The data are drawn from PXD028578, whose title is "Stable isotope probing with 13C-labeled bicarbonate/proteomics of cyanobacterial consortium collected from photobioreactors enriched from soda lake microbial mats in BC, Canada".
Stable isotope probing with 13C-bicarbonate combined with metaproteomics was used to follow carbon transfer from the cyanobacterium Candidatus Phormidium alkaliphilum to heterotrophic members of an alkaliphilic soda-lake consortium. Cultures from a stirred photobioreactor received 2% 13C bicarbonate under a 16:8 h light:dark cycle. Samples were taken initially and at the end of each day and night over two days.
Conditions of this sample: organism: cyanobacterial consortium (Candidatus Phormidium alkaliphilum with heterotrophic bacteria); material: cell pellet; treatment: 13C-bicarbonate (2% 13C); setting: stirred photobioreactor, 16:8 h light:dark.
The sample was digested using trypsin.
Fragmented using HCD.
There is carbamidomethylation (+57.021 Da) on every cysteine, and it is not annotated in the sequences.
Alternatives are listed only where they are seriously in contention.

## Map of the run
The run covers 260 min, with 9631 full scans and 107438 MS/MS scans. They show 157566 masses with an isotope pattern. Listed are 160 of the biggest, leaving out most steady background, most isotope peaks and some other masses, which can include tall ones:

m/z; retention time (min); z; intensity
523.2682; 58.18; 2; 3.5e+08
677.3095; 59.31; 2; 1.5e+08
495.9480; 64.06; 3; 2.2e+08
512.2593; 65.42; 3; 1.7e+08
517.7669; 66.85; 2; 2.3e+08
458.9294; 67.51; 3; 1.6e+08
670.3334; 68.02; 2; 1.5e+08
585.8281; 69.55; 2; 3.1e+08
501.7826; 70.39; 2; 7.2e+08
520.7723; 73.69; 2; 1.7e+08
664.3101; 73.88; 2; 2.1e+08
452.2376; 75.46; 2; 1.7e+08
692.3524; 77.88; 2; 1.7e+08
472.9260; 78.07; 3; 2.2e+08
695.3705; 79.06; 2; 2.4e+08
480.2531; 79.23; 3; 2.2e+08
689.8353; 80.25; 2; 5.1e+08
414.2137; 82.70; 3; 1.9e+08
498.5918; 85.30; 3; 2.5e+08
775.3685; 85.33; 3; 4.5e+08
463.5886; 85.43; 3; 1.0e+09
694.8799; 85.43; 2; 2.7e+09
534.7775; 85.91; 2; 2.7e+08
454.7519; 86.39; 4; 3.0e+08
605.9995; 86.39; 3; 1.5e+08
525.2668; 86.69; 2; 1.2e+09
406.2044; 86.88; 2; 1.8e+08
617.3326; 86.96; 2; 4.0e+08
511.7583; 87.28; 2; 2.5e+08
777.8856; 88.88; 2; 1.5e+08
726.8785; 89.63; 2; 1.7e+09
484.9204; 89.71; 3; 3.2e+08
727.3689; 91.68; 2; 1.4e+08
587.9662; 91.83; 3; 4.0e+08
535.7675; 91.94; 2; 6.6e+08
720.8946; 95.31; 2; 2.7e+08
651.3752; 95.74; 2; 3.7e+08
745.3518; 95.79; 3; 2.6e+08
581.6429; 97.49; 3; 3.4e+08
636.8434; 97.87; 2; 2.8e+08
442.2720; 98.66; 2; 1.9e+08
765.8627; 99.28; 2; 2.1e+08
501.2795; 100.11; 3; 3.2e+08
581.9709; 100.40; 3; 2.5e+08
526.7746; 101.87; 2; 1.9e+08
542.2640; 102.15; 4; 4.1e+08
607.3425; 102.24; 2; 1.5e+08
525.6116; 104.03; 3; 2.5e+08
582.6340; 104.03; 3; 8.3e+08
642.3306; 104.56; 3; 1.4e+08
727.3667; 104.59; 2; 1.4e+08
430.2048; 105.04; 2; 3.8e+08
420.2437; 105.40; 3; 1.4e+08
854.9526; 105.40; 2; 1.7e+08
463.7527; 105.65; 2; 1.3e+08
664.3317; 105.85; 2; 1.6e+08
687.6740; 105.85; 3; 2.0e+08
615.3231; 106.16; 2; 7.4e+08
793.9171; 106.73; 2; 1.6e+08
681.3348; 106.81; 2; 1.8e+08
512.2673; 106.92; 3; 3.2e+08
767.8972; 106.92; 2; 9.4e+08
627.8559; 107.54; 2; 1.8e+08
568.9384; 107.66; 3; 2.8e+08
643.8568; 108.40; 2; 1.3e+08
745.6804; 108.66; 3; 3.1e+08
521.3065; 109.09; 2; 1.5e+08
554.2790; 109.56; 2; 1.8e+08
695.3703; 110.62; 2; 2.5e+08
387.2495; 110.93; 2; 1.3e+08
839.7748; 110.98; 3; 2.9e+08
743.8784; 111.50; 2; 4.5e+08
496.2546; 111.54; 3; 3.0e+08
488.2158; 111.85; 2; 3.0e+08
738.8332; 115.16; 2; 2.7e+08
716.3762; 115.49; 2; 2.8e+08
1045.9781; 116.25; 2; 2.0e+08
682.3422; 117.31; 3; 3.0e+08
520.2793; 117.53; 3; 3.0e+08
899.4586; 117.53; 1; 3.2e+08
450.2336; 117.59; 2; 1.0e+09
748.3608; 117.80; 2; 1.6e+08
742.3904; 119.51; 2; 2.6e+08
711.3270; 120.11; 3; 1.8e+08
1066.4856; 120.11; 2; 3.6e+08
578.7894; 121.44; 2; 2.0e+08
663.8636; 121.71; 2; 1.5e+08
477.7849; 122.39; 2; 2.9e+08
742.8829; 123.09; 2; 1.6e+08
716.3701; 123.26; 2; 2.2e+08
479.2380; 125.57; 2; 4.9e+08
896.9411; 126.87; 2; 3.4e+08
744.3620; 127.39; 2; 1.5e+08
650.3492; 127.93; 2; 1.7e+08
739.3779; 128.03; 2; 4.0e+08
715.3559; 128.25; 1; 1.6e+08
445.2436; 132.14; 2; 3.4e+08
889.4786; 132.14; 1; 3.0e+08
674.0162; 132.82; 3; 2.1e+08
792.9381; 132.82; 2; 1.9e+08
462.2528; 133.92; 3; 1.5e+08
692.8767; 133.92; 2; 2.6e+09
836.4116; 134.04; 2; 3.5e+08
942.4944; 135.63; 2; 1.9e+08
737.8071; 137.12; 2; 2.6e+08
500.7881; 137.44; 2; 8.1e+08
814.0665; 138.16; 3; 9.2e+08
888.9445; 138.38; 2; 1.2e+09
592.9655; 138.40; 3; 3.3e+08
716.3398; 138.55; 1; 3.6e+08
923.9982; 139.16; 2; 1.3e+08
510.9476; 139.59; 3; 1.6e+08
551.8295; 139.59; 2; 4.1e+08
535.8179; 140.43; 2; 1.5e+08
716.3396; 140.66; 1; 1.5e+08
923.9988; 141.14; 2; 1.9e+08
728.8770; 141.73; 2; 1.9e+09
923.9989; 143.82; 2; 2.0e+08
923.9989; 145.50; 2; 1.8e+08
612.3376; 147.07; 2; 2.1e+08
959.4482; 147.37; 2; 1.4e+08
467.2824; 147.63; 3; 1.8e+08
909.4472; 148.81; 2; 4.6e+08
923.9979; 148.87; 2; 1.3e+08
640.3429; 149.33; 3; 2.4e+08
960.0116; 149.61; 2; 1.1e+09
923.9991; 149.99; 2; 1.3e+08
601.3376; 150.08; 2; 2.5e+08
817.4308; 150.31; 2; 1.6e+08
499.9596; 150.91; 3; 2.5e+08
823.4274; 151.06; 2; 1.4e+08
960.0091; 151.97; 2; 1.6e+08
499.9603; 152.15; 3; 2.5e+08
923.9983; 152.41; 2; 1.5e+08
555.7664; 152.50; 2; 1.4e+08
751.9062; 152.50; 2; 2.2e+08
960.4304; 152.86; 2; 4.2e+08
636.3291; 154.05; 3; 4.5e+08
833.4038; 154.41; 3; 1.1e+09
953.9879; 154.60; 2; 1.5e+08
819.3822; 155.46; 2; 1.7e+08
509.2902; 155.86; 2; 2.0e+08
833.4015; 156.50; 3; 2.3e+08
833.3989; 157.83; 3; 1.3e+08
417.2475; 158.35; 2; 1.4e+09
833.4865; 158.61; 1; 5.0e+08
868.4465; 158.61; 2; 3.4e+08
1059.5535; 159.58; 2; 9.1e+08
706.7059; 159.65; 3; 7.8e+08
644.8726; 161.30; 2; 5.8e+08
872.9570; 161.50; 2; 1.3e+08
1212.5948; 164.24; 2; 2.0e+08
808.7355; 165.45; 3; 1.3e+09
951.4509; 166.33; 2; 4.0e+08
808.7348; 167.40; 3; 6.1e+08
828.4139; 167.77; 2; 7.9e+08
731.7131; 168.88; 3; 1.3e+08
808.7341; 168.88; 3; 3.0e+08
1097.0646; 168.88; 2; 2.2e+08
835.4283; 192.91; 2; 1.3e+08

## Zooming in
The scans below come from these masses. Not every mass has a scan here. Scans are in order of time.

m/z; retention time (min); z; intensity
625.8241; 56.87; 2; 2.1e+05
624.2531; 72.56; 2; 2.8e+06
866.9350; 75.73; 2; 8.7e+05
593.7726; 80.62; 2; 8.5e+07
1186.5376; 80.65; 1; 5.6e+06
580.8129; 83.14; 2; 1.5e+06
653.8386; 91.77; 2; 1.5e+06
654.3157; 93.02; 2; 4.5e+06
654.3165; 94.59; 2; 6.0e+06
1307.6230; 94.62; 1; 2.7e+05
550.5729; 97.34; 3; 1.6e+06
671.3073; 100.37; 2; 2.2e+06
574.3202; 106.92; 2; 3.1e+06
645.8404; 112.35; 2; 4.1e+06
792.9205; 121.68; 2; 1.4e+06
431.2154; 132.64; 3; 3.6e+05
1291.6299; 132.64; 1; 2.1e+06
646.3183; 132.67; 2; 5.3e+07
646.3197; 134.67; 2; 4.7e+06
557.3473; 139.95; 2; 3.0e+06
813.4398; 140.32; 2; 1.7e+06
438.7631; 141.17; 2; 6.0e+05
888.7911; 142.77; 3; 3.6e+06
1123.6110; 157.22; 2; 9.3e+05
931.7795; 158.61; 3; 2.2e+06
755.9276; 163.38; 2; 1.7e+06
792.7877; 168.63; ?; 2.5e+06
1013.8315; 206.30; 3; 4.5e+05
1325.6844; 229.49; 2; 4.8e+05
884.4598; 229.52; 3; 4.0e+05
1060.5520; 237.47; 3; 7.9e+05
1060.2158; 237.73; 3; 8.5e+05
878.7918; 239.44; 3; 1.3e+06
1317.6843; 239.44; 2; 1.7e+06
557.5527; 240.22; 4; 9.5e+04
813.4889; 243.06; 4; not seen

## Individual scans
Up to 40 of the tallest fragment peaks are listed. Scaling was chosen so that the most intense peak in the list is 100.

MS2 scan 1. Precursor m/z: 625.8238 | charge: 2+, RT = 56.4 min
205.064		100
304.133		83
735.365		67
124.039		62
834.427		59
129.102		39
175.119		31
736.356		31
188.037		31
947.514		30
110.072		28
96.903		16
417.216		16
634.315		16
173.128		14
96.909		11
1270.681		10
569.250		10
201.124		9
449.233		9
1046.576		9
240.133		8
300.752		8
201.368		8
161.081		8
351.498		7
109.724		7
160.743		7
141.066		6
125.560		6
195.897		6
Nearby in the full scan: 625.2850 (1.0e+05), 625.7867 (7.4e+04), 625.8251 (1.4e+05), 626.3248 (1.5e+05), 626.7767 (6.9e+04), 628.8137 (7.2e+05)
Rank 1: GM[Oxidation]VLVTGQTGSGK [99%]
Ion assignments:
ion	m/z
b2	205.064
b3	304.133
y8	735.365
y9	834.427
y1-H2O	129.102
y10	947.514
b4	417.216
y7	634.315
internal-VT-CO	173.128
internal-VT	201.124
y5	449.233
y11	1046.576
b3-CH4SO	240.133
b2-CH4SO	141.066

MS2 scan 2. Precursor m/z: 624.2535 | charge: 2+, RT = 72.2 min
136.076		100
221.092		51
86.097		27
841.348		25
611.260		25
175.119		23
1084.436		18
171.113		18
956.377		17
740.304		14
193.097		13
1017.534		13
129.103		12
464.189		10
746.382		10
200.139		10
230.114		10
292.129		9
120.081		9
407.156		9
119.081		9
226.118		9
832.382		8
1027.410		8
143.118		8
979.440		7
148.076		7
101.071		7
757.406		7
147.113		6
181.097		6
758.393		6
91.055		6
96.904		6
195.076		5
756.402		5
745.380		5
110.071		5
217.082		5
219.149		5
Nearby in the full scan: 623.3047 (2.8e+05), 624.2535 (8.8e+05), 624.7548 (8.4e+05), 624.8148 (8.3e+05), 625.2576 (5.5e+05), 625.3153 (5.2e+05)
Rank 1: YGADTEFCER [99%]
Ion assignments:
ion	m/z
Imm-Y	136.076
b2	221.092
y6	841.348
y4	611.260
y1	175.119
y9	1084.436
y7	956.377
y5	740.304
a2	193.097
y3	464.189
b3	292.129
Imm-F	120.081
b4	407.156
y8	1027.410
internal-DT	217.082

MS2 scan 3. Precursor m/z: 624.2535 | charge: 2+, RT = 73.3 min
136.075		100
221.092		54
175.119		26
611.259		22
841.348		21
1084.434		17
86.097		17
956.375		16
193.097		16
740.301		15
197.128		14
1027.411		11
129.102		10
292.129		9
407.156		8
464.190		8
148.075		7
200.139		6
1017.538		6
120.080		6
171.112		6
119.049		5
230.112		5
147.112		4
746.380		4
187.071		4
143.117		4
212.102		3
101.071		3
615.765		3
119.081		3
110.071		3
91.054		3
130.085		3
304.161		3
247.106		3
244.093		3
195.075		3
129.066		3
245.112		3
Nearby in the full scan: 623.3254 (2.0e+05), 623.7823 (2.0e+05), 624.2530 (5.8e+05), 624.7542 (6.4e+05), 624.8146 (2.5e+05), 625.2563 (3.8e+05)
The same precursor as scan 2. The peaks in common include scan 2's y1, y3, y4, y5, y6, y7, y8 and y9.
Rank 1: YGADTEFCER [99%]
Ion assignments:
ion	m/z
Imm-Y	136.075
b2	221.092
y1	175.119
y4	611.259
y6	841.348
y9	1084.434
y7	956.375
a2	193.097
y5	740.301
y8	1027.411
b3	292.129
b4	407.156
y3	464.190
Imm-F	120.080
internal-AD	187.071
internal-GA-CO	101.071
y2	304.161
internal-GAD	244.093
internal-GA	129.066

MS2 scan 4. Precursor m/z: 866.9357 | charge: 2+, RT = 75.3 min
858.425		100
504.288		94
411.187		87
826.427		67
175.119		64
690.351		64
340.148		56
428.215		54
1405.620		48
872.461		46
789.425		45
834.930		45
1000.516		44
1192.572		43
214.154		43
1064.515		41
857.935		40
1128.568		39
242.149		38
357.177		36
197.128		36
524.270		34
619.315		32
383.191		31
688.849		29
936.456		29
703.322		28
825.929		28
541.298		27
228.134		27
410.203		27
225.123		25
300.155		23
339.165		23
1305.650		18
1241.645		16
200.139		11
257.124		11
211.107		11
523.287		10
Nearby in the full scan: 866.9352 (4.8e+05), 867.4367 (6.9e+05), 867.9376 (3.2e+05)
Rank 1: not identified

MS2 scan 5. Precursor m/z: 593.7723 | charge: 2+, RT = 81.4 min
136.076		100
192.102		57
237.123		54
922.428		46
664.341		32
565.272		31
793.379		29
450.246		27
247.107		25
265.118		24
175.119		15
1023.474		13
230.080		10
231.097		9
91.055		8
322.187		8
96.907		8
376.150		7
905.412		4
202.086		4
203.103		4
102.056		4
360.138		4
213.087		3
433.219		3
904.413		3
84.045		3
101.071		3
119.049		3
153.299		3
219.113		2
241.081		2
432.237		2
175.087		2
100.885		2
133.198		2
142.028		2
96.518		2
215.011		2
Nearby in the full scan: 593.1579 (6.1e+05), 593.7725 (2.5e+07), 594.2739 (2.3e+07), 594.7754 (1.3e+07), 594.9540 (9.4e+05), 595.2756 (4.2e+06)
Rank 1: YTEEVDQFR [99%]
Ion assignments:
ion	m/z
Imm-Y	136.076
a2	237.123
y7	922.428
y5	664.341
y4	565.272
y6	793.379
y3	450.246
b2-H2O	247.107
b2	265.118
y1	175.119
y8	1023.474
internal-TE	231.097
y2	322.187
b3-H2O	376.150
internal-TE-CO	203.103
Imm-E	102.056
internal-TEE	360.138
internal-TE-H2O	213.087
y3-NH3	433.219
y7-H2O	904.413
Imm-E-H2O	84.045
Imm-Q	101.071
y3-H2O	432.237

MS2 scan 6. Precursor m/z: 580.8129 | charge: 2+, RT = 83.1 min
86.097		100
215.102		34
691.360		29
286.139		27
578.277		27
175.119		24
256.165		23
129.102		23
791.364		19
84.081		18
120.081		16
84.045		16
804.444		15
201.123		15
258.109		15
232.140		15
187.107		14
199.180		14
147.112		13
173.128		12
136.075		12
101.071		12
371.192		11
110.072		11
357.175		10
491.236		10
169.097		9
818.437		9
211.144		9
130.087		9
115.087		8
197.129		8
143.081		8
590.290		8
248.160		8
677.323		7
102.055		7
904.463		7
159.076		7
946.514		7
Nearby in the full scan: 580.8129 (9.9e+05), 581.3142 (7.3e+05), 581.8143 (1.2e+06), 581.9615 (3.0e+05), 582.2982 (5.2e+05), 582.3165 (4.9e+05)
Rank 1: VDAALLSSQEK [99%]
Ion assignments:
ion	m/z
Imm-L/I	86.097
b2	215.102
y6	691.360
b3	286.139
y5	578.277
internal-AAL	256.165
y1-H2O	129.102
Imm-K-NH3	84.081
Imm-E-H2O	84.045
y7	804.444
internal-LS	201.123
internal-QE	258.109
a2	187.107
y1	147.112
internal-LS-CO	173.128
Imm-Q	101.071
internal-DAAL	371.192
b4	357.175
y1-NH3	130.087
internal-AA-CO	115.087
internal-AA	143.081
Imm-E	102.055
y9	946.514

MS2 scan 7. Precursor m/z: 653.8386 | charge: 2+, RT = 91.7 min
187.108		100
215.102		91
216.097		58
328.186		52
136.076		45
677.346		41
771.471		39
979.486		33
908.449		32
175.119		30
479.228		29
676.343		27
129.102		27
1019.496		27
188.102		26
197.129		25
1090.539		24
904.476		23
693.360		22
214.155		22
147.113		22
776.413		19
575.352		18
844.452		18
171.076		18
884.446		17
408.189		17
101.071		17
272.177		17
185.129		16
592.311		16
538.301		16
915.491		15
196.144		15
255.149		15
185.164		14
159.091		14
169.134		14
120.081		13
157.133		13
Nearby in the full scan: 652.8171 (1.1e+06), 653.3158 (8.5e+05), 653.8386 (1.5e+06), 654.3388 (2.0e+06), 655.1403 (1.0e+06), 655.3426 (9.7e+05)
Rank 1: DVLASQTLAM[Oxidation]NK [99%]
Ion assignments:
ion	m/z
a2	187.108
b2	215.102
internal-SQ	216.097
b3	328.186
y9	979.486
y8	908.449
y4	479.228
y1-H2O	129.102
internal-SQ-CO	188.102
y6	693.360
y1	147.113
y8-CH4SO	844.452
y3	408.189
Imm-Q	101.071
internal-LA	185.129
y5	592.311
y9-CH4SO	915.491
internal-LA-CO	157.133

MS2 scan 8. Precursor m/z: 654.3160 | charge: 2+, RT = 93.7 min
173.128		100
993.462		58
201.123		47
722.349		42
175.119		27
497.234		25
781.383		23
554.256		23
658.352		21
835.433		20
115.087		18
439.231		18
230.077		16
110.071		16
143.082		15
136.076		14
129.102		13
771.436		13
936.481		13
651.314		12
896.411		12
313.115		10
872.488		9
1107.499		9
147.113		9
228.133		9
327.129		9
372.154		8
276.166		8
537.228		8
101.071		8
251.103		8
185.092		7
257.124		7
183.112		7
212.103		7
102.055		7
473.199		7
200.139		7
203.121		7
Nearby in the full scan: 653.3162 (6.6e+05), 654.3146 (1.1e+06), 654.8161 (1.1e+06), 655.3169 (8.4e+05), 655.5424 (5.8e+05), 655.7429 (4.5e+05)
Rank 1: AANDTIADM[Oxidation]LTR [99%]
Ion assignments:
ion	m/z
y6	722.349
y1	175.119
y6-CH4SO	658.352
y7	835.433
a2	115.087
b2	143.082
y7-CH4SO	771.436
y8	936.481
y5	651.314
y8-CH4SO	872.488
b4	372.154
y2	276.166
b3	257.124
b5	473.199

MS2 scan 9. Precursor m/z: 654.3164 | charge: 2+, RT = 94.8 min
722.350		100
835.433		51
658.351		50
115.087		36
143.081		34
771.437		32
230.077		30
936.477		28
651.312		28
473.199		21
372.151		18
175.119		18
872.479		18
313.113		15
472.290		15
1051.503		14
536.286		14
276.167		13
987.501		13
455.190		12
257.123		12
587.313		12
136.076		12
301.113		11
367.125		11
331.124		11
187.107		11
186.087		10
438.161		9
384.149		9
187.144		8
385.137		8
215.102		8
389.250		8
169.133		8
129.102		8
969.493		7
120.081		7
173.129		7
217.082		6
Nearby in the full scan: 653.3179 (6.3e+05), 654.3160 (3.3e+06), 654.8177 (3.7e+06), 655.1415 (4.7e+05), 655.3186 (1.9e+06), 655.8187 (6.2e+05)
Same precursor as scan 8. Recurring here: scan 8's b4, b5, y1, y2, y5, y6, y7 and y8.
Rank 1: AANDTIADM[Oxidation]LTR [99%]
Ion assignments:
ion	m/z
y6	722.350
y7	835.433
y6-CH4SO	658.351
a2	115.087
b2	143.081
y7-CH4SO	771.437
internal-ND	230.077
y8	936.477
y5	651.312
b5	473.199
b4	372.151
y1	175.119
y8-CH4SO	872.479
internal-NDT-H2O	313.113
y4-CH4SO	472.290
y9	1051.503
y4	536.286
y2	276.167
b5-H2O	455.190
b3	257.123
y5-CH4SO	587.313
internal-AND	301.113
internal-NDT	331.124
internal-AN	186.087
y3	389.250
internal-DT	217.082

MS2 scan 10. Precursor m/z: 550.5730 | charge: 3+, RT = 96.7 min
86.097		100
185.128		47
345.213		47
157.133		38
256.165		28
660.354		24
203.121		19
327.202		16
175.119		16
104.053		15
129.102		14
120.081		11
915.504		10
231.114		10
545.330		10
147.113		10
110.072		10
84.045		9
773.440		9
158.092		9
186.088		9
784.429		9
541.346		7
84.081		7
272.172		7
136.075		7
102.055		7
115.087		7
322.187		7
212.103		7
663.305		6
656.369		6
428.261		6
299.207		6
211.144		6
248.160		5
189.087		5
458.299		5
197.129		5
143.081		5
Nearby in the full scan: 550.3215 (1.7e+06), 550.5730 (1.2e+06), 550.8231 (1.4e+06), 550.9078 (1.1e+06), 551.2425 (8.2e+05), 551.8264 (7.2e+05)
Rank 1: MVPFDEMHGTDQSR [60%]
Ion assignments:
ion	m/z
a2	203.121
y1	175.119
Imm-M	104.053
Imm-F	120.081
b2	231.114
Imm-H	110.072
Imm-E-H2O	84.045
y1-NH3	158.092
Imm-E	102.055
y6	663.305
Probable co-eluting peptide: NAMQDLGVPR/2 at m/z 550.78, with b2 186.088, y2 272.172, y4 428.261, y5 541.346, y6 656.369, y7 784.429

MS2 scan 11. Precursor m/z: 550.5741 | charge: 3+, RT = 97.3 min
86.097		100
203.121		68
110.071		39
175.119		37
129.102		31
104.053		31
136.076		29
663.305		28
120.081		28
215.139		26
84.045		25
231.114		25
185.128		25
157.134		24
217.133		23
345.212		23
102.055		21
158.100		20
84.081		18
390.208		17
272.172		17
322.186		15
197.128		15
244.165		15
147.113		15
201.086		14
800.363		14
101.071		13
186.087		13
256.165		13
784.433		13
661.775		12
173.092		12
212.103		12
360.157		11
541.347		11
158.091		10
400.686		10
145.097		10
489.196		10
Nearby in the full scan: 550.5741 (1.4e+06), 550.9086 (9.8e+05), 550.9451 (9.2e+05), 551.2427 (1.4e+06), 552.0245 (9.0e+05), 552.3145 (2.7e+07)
Rank 1: MVPFDEMHGTDQSR [90%]
Ion assignments:
ion	m/z
a2	203.121
Imm-H	110.071
y1	175.119
Imm-M	104.053
y6	663.305
Imm-F	120.081
Imm-E-H2O	84.045
b2	231.114
Imm-E	102.055
y3	390.208
y7	800.363
Imm-Q	101.071
y11(2+)	661.775
internal-PFD	360.157
y1-NH3	158.091
y7(2+)	400.686
internal-PFDE	489.196

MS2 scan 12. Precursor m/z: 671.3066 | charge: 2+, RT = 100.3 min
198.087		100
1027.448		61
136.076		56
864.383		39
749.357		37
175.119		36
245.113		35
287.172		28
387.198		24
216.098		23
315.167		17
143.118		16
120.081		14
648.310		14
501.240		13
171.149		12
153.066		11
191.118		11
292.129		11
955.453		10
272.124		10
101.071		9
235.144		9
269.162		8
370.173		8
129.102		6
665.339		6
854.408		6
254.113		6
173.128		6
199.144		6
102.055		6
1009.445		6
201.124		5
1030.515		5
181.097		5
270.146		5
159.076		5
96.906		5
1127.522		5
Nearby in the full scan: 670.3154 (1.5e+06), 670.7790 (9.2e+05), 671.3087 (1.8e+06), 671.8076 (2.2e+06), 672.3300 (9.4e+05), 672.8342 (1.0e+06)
Rank 1: GSAVYDTFNPDR [99%]
Ion assignments:
ion	m/z
b3-H2O	198.087
y8	1027.448
Imm-Y	136.076
y7	864.383
y6	749.357
y1	175.119
a4	287.172
y3	387.198
b3	216.098
b4	315.167
Imm-F	120.081
y5	648.310
y4	501.240
y3-NH3	370.173
y8-H2O	1009.445
internal-SA	159.076

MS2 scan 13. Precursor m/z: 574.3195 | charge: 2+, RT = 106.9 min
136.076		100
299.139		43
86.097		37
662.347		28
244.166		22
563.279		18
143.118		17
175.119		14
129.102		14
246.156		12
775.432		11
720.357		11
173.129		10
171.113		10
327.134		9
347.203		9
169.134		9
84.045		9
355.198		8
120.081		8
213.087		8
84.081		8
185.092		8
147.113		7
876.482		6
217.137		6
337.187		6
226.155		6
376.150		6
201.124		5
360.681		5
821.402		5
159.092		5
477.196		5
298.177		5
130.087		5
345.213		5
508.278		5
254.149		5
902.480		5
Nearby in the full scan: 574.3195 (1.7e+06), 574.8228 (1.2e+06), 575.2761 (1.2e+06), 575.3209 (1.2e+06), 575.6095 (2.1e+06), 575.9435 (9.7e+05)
Rank 1: GLTTLVTDTAR [99%]
Ion assignments:
ion	m/z
Imm-L/I	86.097
y6	662.347
a3	244.166
y5	563.279
a2	143.118
y1	175.119
y2	246.156
y7	775.432
b2	171.113
y3	347.203
b4-H2O	355.198
y8	876.482
b3-H2O	254.149
b9	902.480

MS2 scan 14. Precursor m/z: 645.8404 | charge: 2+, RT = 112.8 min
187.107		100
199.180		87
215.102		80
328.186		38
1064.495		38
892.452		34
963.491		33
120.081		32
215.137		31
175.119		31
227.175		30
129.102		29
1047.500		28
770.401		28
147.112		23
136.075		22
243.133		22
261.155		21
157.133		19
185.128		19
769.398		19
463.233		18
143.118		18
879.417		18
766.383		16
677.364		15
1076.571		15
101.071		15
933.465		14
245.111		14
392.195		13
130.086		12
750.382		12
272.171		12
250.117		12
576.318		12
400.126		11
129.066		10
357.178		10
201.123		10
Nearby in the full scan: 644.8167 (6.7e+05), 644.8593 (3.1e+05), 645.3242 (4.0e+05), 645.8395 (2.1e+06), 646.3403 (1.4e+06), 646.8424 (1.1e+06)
Compared with scan 7, this peptide measures about 16.00 Da lighter. The peaks in common include scan 7's b2, b3 and y1. Shifted by that mass: that scan's y3 to 392.195, y4 to 463.233, y5 to 576.318, y6 to 677.364, y8 to 892.452.
Rank 1: DVLASQTLAMNK [99%]
Ion assignments:
ion	m/z
a2	187.107
b2	215.102
b3	328.186
y8	892.452
y9	963.491
internal-TL	215.137
y1-H2O	129.102
y1	147.112
y2	261.155
internal-LA-CO	157.133
internal-LA	185.128
y4	463.233
y6	677.364
y10	1076.571
Imm-Q	101.071
y3	392.195
y1-NH3	130.086
y5	576.318

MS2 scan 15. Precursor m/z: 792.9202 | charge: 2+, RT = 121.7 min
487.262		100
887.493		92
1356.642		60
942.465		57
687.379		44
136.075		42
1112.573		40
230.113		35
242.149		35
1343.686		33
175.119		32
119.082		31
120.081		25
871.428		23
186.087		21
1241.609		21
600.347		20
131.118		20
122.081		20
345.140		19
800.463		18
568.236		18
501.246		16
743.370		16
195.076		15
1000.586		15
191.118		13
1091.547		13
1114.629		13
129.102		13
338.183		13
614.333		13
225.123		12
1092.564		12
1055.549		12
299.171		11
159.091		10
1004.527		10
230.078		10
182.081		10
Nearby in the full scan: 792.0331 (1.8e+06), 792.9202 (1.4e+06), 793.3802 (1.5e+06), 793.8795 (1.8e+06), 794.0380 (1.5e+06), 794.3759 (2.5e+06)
Rank 1: LQNDNISLSLPSQR [99%]
Ion assignments:
ion	m/z
y4	487.262
y8	887.493
y6	687.379
b2	242.149
y12	1343.686
y1	175.119
y5	600.347
y7	800.463
b5-NH3	568.236
y9	1000.586
y10	1114.629
b3-H2O	338.183
b2-NH3	225.123
internal-ND	230.078
Probable co-eluting peptide: TQDEGLAQELYYR/2 at m/z 793.38, with b2 230.113, b3 345.140, y3 501.246, y4 614.333, y5 743.370, y6 871.428, y7 942.465, y8 1055.549, y9 1112.573, y10 1241.609, y11 1356.642

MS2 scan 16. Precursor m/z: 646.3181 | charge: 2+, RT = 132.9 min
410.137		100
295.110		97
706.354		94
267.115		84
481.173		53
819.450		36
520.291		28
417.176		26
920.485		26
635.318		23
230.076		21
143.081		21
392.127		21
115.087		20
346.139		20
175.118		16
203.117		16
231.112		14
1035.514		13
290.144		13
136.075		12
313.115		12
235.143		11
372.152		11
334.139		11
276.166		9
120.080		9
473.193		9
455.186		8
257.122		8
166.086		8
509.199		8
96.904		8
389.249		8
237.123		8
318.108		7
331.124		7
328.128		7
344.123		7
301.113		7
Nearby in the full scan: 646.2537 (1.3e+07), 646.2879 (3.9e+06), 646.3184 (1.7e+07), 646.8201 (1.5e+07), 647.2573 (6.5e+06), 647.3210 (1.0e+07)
Relative to scan 8, the neutral mass is about 16.00 Da lighter. Shared peaks include scan 8's b2, b3, b4, b5, y1 and y2. Moved by the same mass: that scan's y5 to 635.318, y6 to 706.354, y8 to 920.485.
Rank 1: AANDTIADMLTR [99%]
Ion assignments:
ion	m/z
y6	706.354
y4	520.291
y8	920.485
y5	635.318
b2	143.081
a2	115.087
y1	175.118
y9	1035.514
internal-NDT-H2O	313.115
b4	372.152
y2	276.166
b5	473.193
b5-H2O	455.186
b3	257.122
y3	389.249
internal-ADM	318.108
internal-NDT	331.124
internal-AND	301.113

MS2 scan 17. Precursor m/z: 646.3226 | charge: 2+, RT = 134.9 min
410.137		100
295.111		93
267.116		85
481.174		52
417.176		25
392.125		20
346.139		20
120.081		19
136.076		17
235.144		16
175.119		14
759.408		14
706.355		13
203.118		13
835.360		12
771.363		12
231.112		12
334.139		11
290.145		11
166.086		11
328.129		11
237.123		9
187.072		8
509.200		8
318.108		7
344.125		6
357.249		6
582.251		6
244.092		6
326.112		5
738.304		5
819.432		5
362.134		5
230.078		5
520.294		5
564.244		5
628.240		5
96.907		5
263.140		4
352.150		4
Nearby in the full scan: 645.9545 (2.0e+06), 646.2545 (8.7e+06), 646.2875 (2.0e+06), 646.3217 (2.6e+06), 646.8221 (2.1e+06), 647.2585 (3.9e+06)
Same precursor as scan 16, but 2 min later. Shared peaks include scan 16's y1, y4 and y6.
Rank 1: AANDTIADMLTR [90%]
Ion assignments:
ion	m/z
y1	175.119
y6	706.355
y7	819.432
y4	520.294

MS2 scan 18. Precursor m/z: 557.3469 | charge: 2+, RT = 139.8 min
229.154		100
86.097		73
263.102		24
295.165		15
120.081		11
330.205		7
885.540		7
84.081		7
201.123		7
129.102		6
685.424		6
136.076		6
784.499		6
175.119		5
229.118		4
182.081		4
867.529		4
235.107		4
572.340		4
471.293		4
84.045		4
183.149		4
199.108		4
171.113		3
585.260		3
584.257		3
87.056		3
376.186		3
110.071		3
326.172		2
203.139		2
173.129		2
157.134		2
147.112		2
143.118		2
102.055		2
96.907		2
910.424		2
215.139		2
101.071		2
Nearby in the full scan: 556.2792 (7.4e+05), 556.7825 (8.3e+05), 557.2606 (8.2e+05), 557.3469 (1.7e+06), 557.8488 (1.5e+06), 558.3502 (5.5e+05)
Rank 1: KGTAITLVTPL [99%]
Ion assignments:
ion	m/z
y2	229.154
Imm-L/I	86.097
y3	330.205
b9	885.540
Imm-K-NH3	84.081
internal-VT	201.123
b7	685.424
b8	784.499
b9-H2O	867.529
b6	572.340
b5	471.293
internal-TP	199.108
internal-TP-CO	171.113
internal-VT-CO	173.129
internal-IT	215.139

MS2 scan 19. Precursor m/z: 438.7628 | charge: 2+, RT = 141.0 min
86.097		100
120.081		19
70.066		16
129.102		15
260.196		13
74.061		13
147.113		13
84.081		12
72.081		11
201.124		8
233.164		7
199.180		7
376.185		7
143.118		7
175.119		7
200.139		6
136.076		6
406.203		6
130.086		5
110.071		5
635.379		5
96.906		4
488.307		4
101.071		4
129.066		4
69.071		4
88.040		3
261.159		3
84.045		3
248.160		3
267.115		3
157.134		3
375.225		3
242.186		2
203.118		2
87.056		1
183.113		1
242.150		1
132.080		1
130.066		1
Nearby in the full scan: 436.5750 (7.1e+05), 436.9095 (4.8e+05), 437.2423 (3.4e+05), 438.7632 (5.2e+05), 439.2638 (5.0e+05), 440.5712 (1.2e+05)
Rank 1: AGIFLDLK [95%]
Ion assignments:
ion	m/z
Imm-L/I	86.097
Imm-F	120.081
y1-H2O	129.102
y2	260.196
y1	147.113
Imm-K-NH3	84.081
internal-IF-CO	233.164
internal-FLD	376.185
y1-NH3	130.086
y5	635.379
y4	488.307
a2	101.071
b2	129.066
Imm-D	88.040
internal-IF	261.159
y3	375.225
y2-H2O	242.186
b3	242.150

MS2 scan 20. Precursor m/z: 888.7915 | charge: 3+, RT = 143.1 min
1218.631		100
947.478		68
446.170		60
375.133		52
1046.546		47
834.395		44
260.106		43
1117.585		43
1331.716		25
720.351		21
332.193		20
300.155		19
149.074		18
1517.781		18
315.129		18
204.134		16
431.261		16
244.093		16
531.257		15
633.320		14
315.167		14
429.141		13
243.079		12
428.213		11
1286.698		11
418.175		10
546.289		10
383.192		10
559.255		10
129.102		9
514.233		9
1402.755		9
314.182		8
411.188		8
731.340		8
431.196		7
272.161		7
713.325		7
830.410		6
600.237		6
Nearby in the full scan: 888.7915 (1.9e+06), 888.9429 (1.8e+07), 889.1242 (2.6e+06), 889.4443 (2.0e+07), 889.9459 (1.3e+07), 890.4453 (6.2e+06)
Rank 1: GGVTSYLEMPNTKPLTTTQAALDQK [60%]
Ion assignments:
ion	m/z
b4	315.167
y12	1286.698
y1-H2O	129.102
y6-H2O(2+)	314.182
Probable co-eluting peptide: MQDAITAVINSSDVQGK/2 at m/z 888.94, with y2 204.134, b2 260.106, y3 332.193, b3 375.133, y4 431.261, b4 446.170, y5 546.289, b5 559.255, y6 633.320, y7 720.351, b7 731.340, b8 830.410, y8 834.395, y9 947.478, y10 1046.546, y11 1117.585, y12 1218.631, y13 1331.716, y14 1402.755, y15 1517.781

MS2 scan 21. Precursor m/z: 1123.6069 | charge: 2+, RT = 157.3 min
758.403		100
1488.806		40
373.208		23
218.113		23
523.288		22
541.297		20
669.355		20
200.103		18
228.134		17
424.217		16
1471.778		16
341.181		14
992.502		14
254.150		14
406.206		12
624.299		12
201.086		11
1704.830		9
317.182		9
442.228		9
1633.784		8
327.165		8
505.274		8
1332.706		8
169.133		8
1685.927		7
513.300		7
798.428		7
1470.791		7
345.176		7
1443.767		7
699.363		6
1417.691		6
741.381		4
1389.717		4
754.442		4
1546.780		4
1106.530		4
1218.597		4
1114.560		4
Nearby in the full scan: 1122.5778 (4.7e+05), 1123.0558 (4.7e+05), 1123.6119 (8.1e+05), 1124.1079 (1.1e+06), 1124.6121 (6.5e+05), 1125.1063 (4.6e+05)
Rank 1: VLNGLKETYNSLGVPVGSTVQA [90%]
Ion assignments:
ion	m/z
y8	758.403
b14	1488.806
y2	218.113
internal-PVGSTV	541.297
y2-H2O	200.103
internal-LN	228.134
b14-NH3	1471.778
internal-PVGS	341.181
internal-GVP	254.150
y2-NH3	201.086
y3	317.182
internal-PVGST	442.228
b12	1332.706
b14-H2O	1470.791
internal-VGST	345.176
y8-NH3	741.381
b13	1389.717
b7	754.442

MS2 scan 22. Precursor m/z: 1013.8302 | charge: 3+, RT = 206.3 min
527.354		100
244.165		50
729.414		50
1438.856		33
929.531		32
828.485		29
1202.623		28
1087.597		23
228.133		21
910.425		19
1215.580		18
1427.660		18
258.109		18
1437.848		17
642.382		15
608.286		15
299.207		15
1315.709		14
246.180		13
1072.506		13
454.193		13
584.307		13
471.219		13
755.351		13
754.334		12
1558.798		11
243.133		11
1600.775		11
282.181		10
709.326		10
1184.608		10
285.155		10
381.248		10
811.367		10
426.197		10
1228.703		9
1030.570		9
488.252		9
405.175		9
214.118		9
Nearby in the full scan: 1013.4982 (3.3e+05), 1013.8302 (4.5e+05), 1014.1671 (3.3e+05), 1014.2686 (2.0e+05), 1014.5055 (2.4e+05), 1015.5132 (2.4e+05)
Rank 1: no reliable match

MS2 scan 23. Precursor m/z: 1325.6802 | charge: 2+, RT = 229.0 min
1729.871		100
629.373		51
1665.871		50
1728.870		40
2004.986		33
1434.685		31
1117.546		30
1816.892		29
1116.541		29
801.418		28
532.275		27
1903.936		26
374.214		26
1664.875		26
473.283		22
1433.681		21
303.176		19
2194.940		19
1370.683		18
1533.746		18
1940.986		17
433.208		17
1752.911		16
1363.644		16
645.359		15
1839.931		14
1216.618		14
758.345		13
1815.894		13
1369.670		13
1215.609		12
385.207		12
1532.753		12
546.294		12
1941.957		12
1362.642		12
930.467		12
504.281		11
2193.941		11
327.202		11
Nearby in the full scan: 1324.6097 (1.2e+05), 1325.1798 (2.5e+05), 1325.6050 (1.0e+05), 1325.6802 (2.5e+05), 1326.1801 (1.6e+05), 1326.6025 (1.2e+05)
Rank 1: GLVDFITSSPVVAM[Oxidation]VWEGDGVVAGAR at M+2 [99%]
Ion assignments:
ion	m/z
y17 M+1	1729.871
y7	629.373
y17-CH4SO M+1	1665.871
y17	1728.870
y14 M+1	1434.685
y11 M+1	1117.546
y18 M+1	1816.892
y11	1116.541
y9	801.418
b5	532.275
y4	374.214
y17-CH4SO	1664.875
y5	473.283
y14	1433.681
y3	303.176
y15 M+1	1533.746
y13 M+1	1363.644
b6	645.359
y12 M+1	1216.618
y18	1815.894
y12	1215.609
b4	385.207
y15	1532.753
y13	1362.642
y10	930.467
a5	504.281
internal-GVVA	327.202

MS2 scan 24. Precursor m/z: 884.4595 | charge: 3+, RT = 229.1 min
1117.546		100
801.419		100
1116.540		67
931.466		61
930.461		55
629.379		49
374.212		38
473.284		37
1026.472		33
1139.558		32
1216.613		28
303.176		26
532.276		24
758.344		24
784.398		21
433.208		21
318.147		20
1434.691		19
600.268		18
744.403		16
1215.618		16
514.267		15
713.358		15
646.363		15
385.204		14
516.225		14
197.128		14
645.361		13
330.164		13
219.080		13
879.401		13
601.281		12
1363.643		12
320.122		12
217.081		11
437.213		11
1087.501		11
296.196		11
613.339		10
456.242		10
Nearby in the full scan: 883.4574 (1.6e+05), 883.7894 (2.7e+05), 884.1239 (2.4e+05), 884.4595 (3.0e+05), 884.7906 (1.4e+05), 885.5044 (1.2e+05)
Rank 1: GLVDFITSSPVVAM[Oxidation]VWEGDGVVAGAR at M+3 [90%]
Ion assignments:
ion	m/z
y11 M+1	1117.546
y9	801.419
y11	1116.540
y10 M+1	931.466
y10	930.461
y7	629.379
y4	374.212
y5	473.284
y12 M+1	1216.613
y3	303.176
b5	532.276
y9-NH3	784.398
internal-VAM[Oxidation]	318.147
y8	744.403
y12	1215.618
b5-H2O	514.267
b6 M+1	646.363
b4	385.204
internal-PV	197.128
b6	645.361
internal-AM[Oxidation]	219.080
internal-PVV	296.196
internal-PVVAM[Oxidation]V	613.339

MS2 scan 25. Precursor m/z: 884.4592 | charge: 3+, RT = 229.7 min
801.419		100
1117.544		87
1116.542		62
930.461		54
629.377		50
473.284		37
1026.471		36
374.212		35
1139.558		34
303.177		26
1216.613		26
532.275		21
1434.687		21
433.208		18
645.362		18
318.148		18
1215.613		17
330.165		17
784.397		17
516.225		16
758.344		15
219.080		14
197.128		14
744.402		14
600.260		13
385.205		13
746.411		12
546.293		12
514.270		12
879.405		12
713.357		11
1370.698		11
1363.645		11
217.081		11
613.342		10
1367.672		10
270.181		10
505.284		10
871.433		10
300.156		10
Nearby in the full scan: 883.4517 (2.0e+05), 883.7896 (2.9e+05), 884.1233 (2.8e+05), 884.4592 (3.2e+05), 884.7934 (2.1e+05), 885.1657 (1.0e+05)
Rank 1: GLVDFITSSPVVAM[Oxidation]VWEGDGVVAGAR at M+3 [99%]
Ion assignments:
ion	m/z
y9	801.419
y11 M+1	1117.544
y11	1116.542
y10	930.461
y7	629.377
y5	473.284
y4	374.212
y3	303.177
y12 M+1	1216.613
b5	532.275
b6	645.362
internal-VAM[Oxidation]	318.148
y12	1215.613
y9-NH3	784.397
internal-AM[Oxidation]	219.080
internal-PV	197.128
y8	744.402
b4	385.205
b7	746.411
b5-H2O	514.270
b3	270.181

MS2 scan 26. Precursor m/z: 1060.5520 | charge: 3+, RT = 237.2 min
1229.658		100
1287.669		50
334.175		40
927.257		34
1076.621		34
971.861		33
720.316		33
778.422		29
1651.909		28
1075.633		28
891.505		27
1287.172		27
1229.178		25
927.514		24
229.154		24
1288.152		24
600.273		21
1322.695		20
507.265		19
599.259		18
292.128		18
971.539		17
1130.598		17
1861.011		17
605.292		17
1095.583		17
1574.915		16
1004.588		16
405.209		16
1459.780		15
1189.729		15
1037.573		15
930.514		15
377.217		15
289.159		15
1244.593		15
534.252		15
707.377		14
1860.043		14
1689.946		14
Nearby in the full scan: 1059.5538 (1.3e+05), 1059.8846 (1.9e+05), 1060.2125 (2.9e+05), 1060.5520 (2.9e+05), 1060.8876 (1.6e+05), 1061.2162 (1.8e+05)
Rank 1: LGYAEADPTADVDGLDAADKIAILASLAFGGR at M+3 [90%]
Ion assignments:
ion	m/z
b3	334.175
b7	720.316
y8	778.422
y11	1075.633
y9	891.505
y5	507.265
internal-GYA	292.128
b6	605.292
y10	1004.588
b4	405.209
a4	377.217
y3	289.159
b5	534.252
y7	707.377

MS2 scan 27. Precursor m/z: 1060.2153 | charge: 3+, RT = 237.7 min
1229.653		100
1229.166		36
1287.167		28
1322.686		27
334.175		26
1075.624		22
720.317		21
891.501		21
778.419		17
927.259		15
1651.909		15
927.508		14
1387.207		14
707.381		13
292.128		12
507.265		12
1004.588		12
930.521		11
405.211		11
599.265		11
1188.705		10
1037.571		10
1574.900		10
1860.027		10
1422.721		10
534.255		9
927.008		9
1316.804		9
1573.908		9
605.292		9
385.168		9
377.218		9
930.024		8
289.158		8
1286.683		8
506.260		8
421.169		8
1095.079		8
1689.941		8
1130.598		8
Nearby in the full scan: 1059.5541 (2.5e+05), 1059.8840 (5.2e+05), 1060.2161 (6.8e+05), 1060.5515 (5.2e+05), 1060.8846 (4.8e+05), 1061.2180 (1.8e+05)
Rank 1: LGYAEADPTADVDGLDAADKIAILASLAFGGR at M+2 [99%]
Ion assignments:
ion	m/z
b3	334.175
y11	1075.624
b7	720.317
y9	891.501
y8	778.419
y7	707.381
internal-GYA	292.128
y5	507.265
y10	1004.588
y19(2+) M+1	930.521
b4	405.211
internal-PTADVD	599.265
y12	1188.705
y16 M+1	1574.900
b5	534.255
y13	1316.804
y16	1573.908
b6	605.292
internal-ADPT	385.168
a4	377.218
y19(2+)	930.024
y3	289.158
a5	506.260
internal-GYAE	421.169

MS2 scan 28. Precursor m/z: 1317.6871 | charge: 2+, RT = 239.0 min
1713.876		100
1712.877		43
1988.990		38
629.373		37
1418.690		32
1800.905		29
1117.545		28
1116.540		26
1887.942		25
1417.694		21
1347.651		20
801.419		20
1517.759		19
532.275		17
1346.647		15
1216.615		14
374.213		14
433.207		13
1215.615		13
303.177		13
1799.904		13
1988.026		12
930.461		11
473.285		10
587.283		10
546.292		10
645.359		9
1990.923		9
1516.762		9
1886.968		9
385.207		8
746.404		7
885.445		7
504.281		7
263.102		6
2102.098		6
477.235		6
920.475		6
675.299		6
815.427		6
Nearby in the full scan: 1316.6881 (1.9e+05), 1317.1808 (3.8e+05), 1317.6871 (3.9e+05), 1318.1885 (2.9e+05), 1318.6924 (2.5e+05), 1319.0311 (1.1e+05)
Rank 1: GLVDFITSSPVVAMVWEGDGVVAGAR at M+2 [99%]
Ion assignments:
ion	m/z
y17 M+1	1713.876
y17	1712.877
y7	629.373
y14 M+1	1418.690
y18 M+1	1800.905
y11 M+1	1117.545
y11	1116.540
y14	1417.694
y13 M+1	1347.651
y9	801.419
y15 M+1	1517.759
b5	532.275
y13	1346.647
y12 M+1	1216.615
y4	374.213
y12	1215.615
y3	303.177
y18	1799.904
y10	930.461
y5	473.285
b6	645.359
y15	1516.762
b4	385.207
b7	746.404
a5	504.281
internal-DF	263.102
internal-DFIT	477.235
b9	920.475
b8-H2O	815.427

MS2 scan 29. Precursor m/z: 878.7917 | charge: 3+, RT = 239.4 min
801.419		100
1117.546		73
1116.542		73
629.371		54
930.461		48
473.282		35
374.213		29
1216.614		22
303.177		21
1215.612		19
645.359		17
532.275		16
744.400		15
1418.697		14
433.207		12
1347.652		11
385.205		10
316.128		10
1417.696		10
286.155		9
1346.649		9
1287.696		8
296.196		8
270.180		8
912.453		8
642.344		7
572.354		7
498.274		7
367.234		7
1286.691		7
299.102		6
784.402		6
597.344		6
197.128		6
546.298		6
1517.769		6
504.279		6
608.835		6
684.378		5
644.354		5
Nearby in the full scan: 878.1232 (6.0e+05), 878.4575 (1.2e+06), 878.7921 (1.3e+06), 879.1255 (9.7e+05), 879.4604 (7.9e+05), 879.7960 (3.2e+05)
Rank 1: GLVDFITSSPVVAMVWEGDGVVAGAR at M+2 [99%]
Ion assignments:
ion	m/z
y9	801.419
y11 M+1	1117.546
y11	1116.542
y7	629.371
y10	930.461
y5	473.282
y4	374.213
y12 M+1	1216.614
y3	303.177
y12	1215.612
b6	645.359
b5	532.275
y8	744.400
y14 M+1	1418.697
y13 M+1	1347.652
b4	385.205
internal-WE	316.128
y14	1417.696
internal-VW	286.155
y13	1346.649
b13 M+1	1287.696
internal-PVV	296.196
b3	270.180
y10-H2O	912.453
y6	572.354
internal-PVVAM	498.274
internal-PVVA	367.234
b13	1286.691
internal-PVVAMV	597.344
internal-PV	197.128
a5	504.279

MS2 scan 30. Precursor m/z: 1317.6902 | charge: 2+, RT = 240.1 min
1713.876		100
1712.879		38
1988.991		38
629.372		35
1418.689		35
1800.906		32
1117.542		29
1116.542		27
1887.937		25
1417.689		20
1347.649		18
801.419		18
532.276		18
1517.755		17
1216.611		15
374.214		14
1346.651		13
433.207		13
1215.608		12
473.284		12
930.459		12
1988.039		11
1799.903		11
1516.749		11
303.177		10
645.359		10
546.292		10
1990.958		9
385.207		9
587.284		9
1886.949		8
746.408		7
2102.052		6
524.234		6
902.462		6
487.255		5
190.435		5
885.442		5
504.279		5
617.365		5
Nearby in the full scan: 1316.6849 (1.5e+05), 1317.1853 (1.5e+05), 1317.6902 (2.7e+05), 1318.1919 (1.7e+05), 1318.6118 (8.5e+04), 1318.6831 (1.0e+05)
Rank 1: GLVDFITSSPVVAMVWEGDGVVAGAR at M+2 [90%]
Ion assignments:
ion	m/z
y17 M+1	1713.876
y17	1712.879
y7	629.372
y14 M+1	1418.689
y18 M+1	1800.906
y11 M+1	1117.542
y11	1116.542
y19 M+1	1887.937
y14	1417.689
y13 M+1	1347.649
y9	801.419
b5	532.276
y15 M+1	1517.755
y12 M+1	1216.611
y4	374.214
y13	1346.651
y12	1215.608
y5	473.284
y10	930.459
y18	1799.903
y15	1516.749
y3	303.177
b6	645.359
b4	385.207
y19	1886.949
b7	746.408
b9-H2O	902.462
a5	504.279
a6	617.365

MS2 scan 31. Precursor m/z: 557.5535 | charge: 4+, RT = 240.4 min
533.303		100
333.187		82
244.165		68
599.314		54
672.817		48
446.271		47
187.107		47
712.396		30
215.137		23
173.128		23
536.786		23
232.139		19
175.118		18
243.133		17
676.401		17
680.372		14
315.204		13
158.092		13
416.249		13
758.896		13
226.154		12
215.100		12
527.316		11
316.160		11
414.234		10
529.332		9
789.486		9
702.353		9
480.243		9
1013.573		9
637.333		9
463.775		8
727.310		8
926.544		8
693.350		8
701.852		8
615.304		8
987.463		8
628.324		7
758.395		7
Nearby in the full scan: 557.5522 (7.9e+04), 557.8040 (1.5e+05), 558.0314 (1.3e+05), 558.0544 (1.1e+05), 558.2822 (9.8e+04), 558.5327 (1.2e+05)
Rank 1: NAKVDAILEEMSHLFLTAPK [90%]
Ion assignments:
ion	m/z
y2	244.165
b6	599.314
b7	712.396
y6	676.401
y3	315.204
a2	158.092
y4	416.249
y13(2+) M+1	758.896
y2-H2O	226.154
internal-AKVD	414.234
y5	529.332
y7	789.486
y12(2+) M+1	702.353
y9	1013.573
y11(2+)	637.333
y8(2+)	463.775
y8	926.544
y12(2+)	701.852
y11-H2O(2+)	628.324
y13(2+)	758.395

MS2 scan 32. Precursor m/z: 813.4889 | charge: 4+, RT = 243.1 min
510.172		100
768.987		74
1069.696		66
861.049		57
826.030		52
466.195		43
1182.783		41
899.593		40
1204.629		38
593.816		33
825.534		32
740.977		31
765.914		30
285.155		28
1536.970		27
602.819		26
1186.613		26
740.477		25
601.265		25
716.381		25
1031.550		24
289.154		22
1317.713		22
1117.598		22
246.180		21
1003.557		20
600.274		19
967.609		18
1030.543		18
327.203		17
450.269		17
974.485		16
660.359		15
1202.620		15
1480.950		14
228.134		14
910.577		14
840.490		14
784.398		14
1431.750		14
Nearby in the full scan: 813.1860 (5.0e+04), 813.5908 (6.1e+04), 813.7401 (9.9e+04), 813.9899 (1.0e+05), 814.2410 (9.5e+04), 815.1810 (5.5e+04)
Rank 1: VLAGLRETYNSLNVAIGPTVIGIGILKEIVK [90%]
Ion assignments:
ion	m/z
y15(2+)	768.987
y10	1069.696
y17(2+)	861.049
y16(2+) M+1	826.030
internal-TYNS	466.195
y11	1182.783
y8	899.593
b11	1204.629
b11-H2O(2+)	593.816
y16(2+)	825.534
y14(2+) M+1	740.977
b14(2+)	765.914
internal-NVA	285.155
y15	1536.970
b11(2+)	602.819
b11-H2O	1186.613
y14(2+)	740.477
b13(2+)	716.381
b12	1317.713
b10	1117.598
y2	246.180
b9	1003.557
y19(2+)	967.609
internal-LNV	327.203
internal-LN	228.134
y18(2+)	910.577
b8	840.490
b13	1431.750

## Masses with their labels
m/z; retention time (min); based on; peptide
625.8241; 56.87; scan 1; GM[Oxidation]VLVTGQTGSGK
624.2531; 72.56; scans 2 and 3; YGADTEFCER
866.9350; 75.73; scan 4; no label
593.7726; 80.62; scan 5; YTEEVDQFR
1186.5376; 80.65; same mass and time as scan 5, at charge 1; YTEEVDQFR
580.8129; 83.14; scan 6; VDAALLSSQEK
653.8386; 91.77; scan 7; DVLASQTLAM[Oxidation]NK
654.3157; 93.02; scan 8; AANDTIADM[Oxidation]LTR
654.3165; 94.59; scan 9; AANDTIADM[Oxidation]LTR
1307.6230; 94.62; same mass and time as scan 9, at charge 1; AANDTIADM[Oxidation]LTR
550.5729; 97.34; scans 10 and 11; MVPFDEMHGTDQSR
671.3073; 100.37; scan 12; GSAVYDTFNPDR
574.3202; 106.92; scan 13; GLTTLVTDTAR
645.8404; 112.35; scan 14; DVLASQTLAMNK
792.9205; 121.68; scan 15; LQNDNISLSLPSQR
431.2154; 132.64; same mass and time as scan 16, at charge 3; AANDTIADMLTR
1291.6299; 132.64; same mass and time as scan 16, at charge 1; AANDTIADMLTR
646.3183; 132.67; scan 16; AANDTIADMLTR
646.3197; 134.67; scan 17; AANDTIADMLTR
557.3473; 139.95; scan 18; KGTAITLVTPL
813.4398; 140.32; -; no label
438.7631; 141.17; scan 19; AGIFLDLK
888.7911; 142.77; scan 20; GGVTSYLEMPNTKPLTTTQAALDQK (uncertain)
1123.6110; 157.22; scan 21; VLNGLKETYNSLGVPVGSTVQA
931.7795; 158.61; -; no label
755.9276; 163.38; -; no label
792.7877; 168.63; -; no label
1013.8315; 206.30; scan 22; no label
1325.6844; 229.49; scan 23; GLVDFITSSPVVAM[Oxidation]VWEGDGVVAGAR at M+2
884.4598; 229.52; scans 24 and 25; GLVDFITSSPVVAM[Oxidation]VWEGDGVVAGAR at M+3
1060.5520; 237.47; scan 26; LGYAEADPTADVDGLDAADKIAILASLAFGGR at M+3
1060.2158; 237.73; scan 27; LGYAEADPTADVDGLDAADKIAILASLAFGGR at M+2
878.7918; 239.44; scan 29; GLVDFITSSPVVAMVWEGDGVVAGAR at M+2
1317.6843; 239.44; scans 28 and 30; GLVDFITSSPVVAMVWEGDGVVAGAR at M+2
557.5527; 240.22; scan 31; NAKVDAILEEMSHLFLTAPK
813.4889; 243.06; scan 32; VLAGLRETYNSLNVAIGPTVIGIGILKEIVK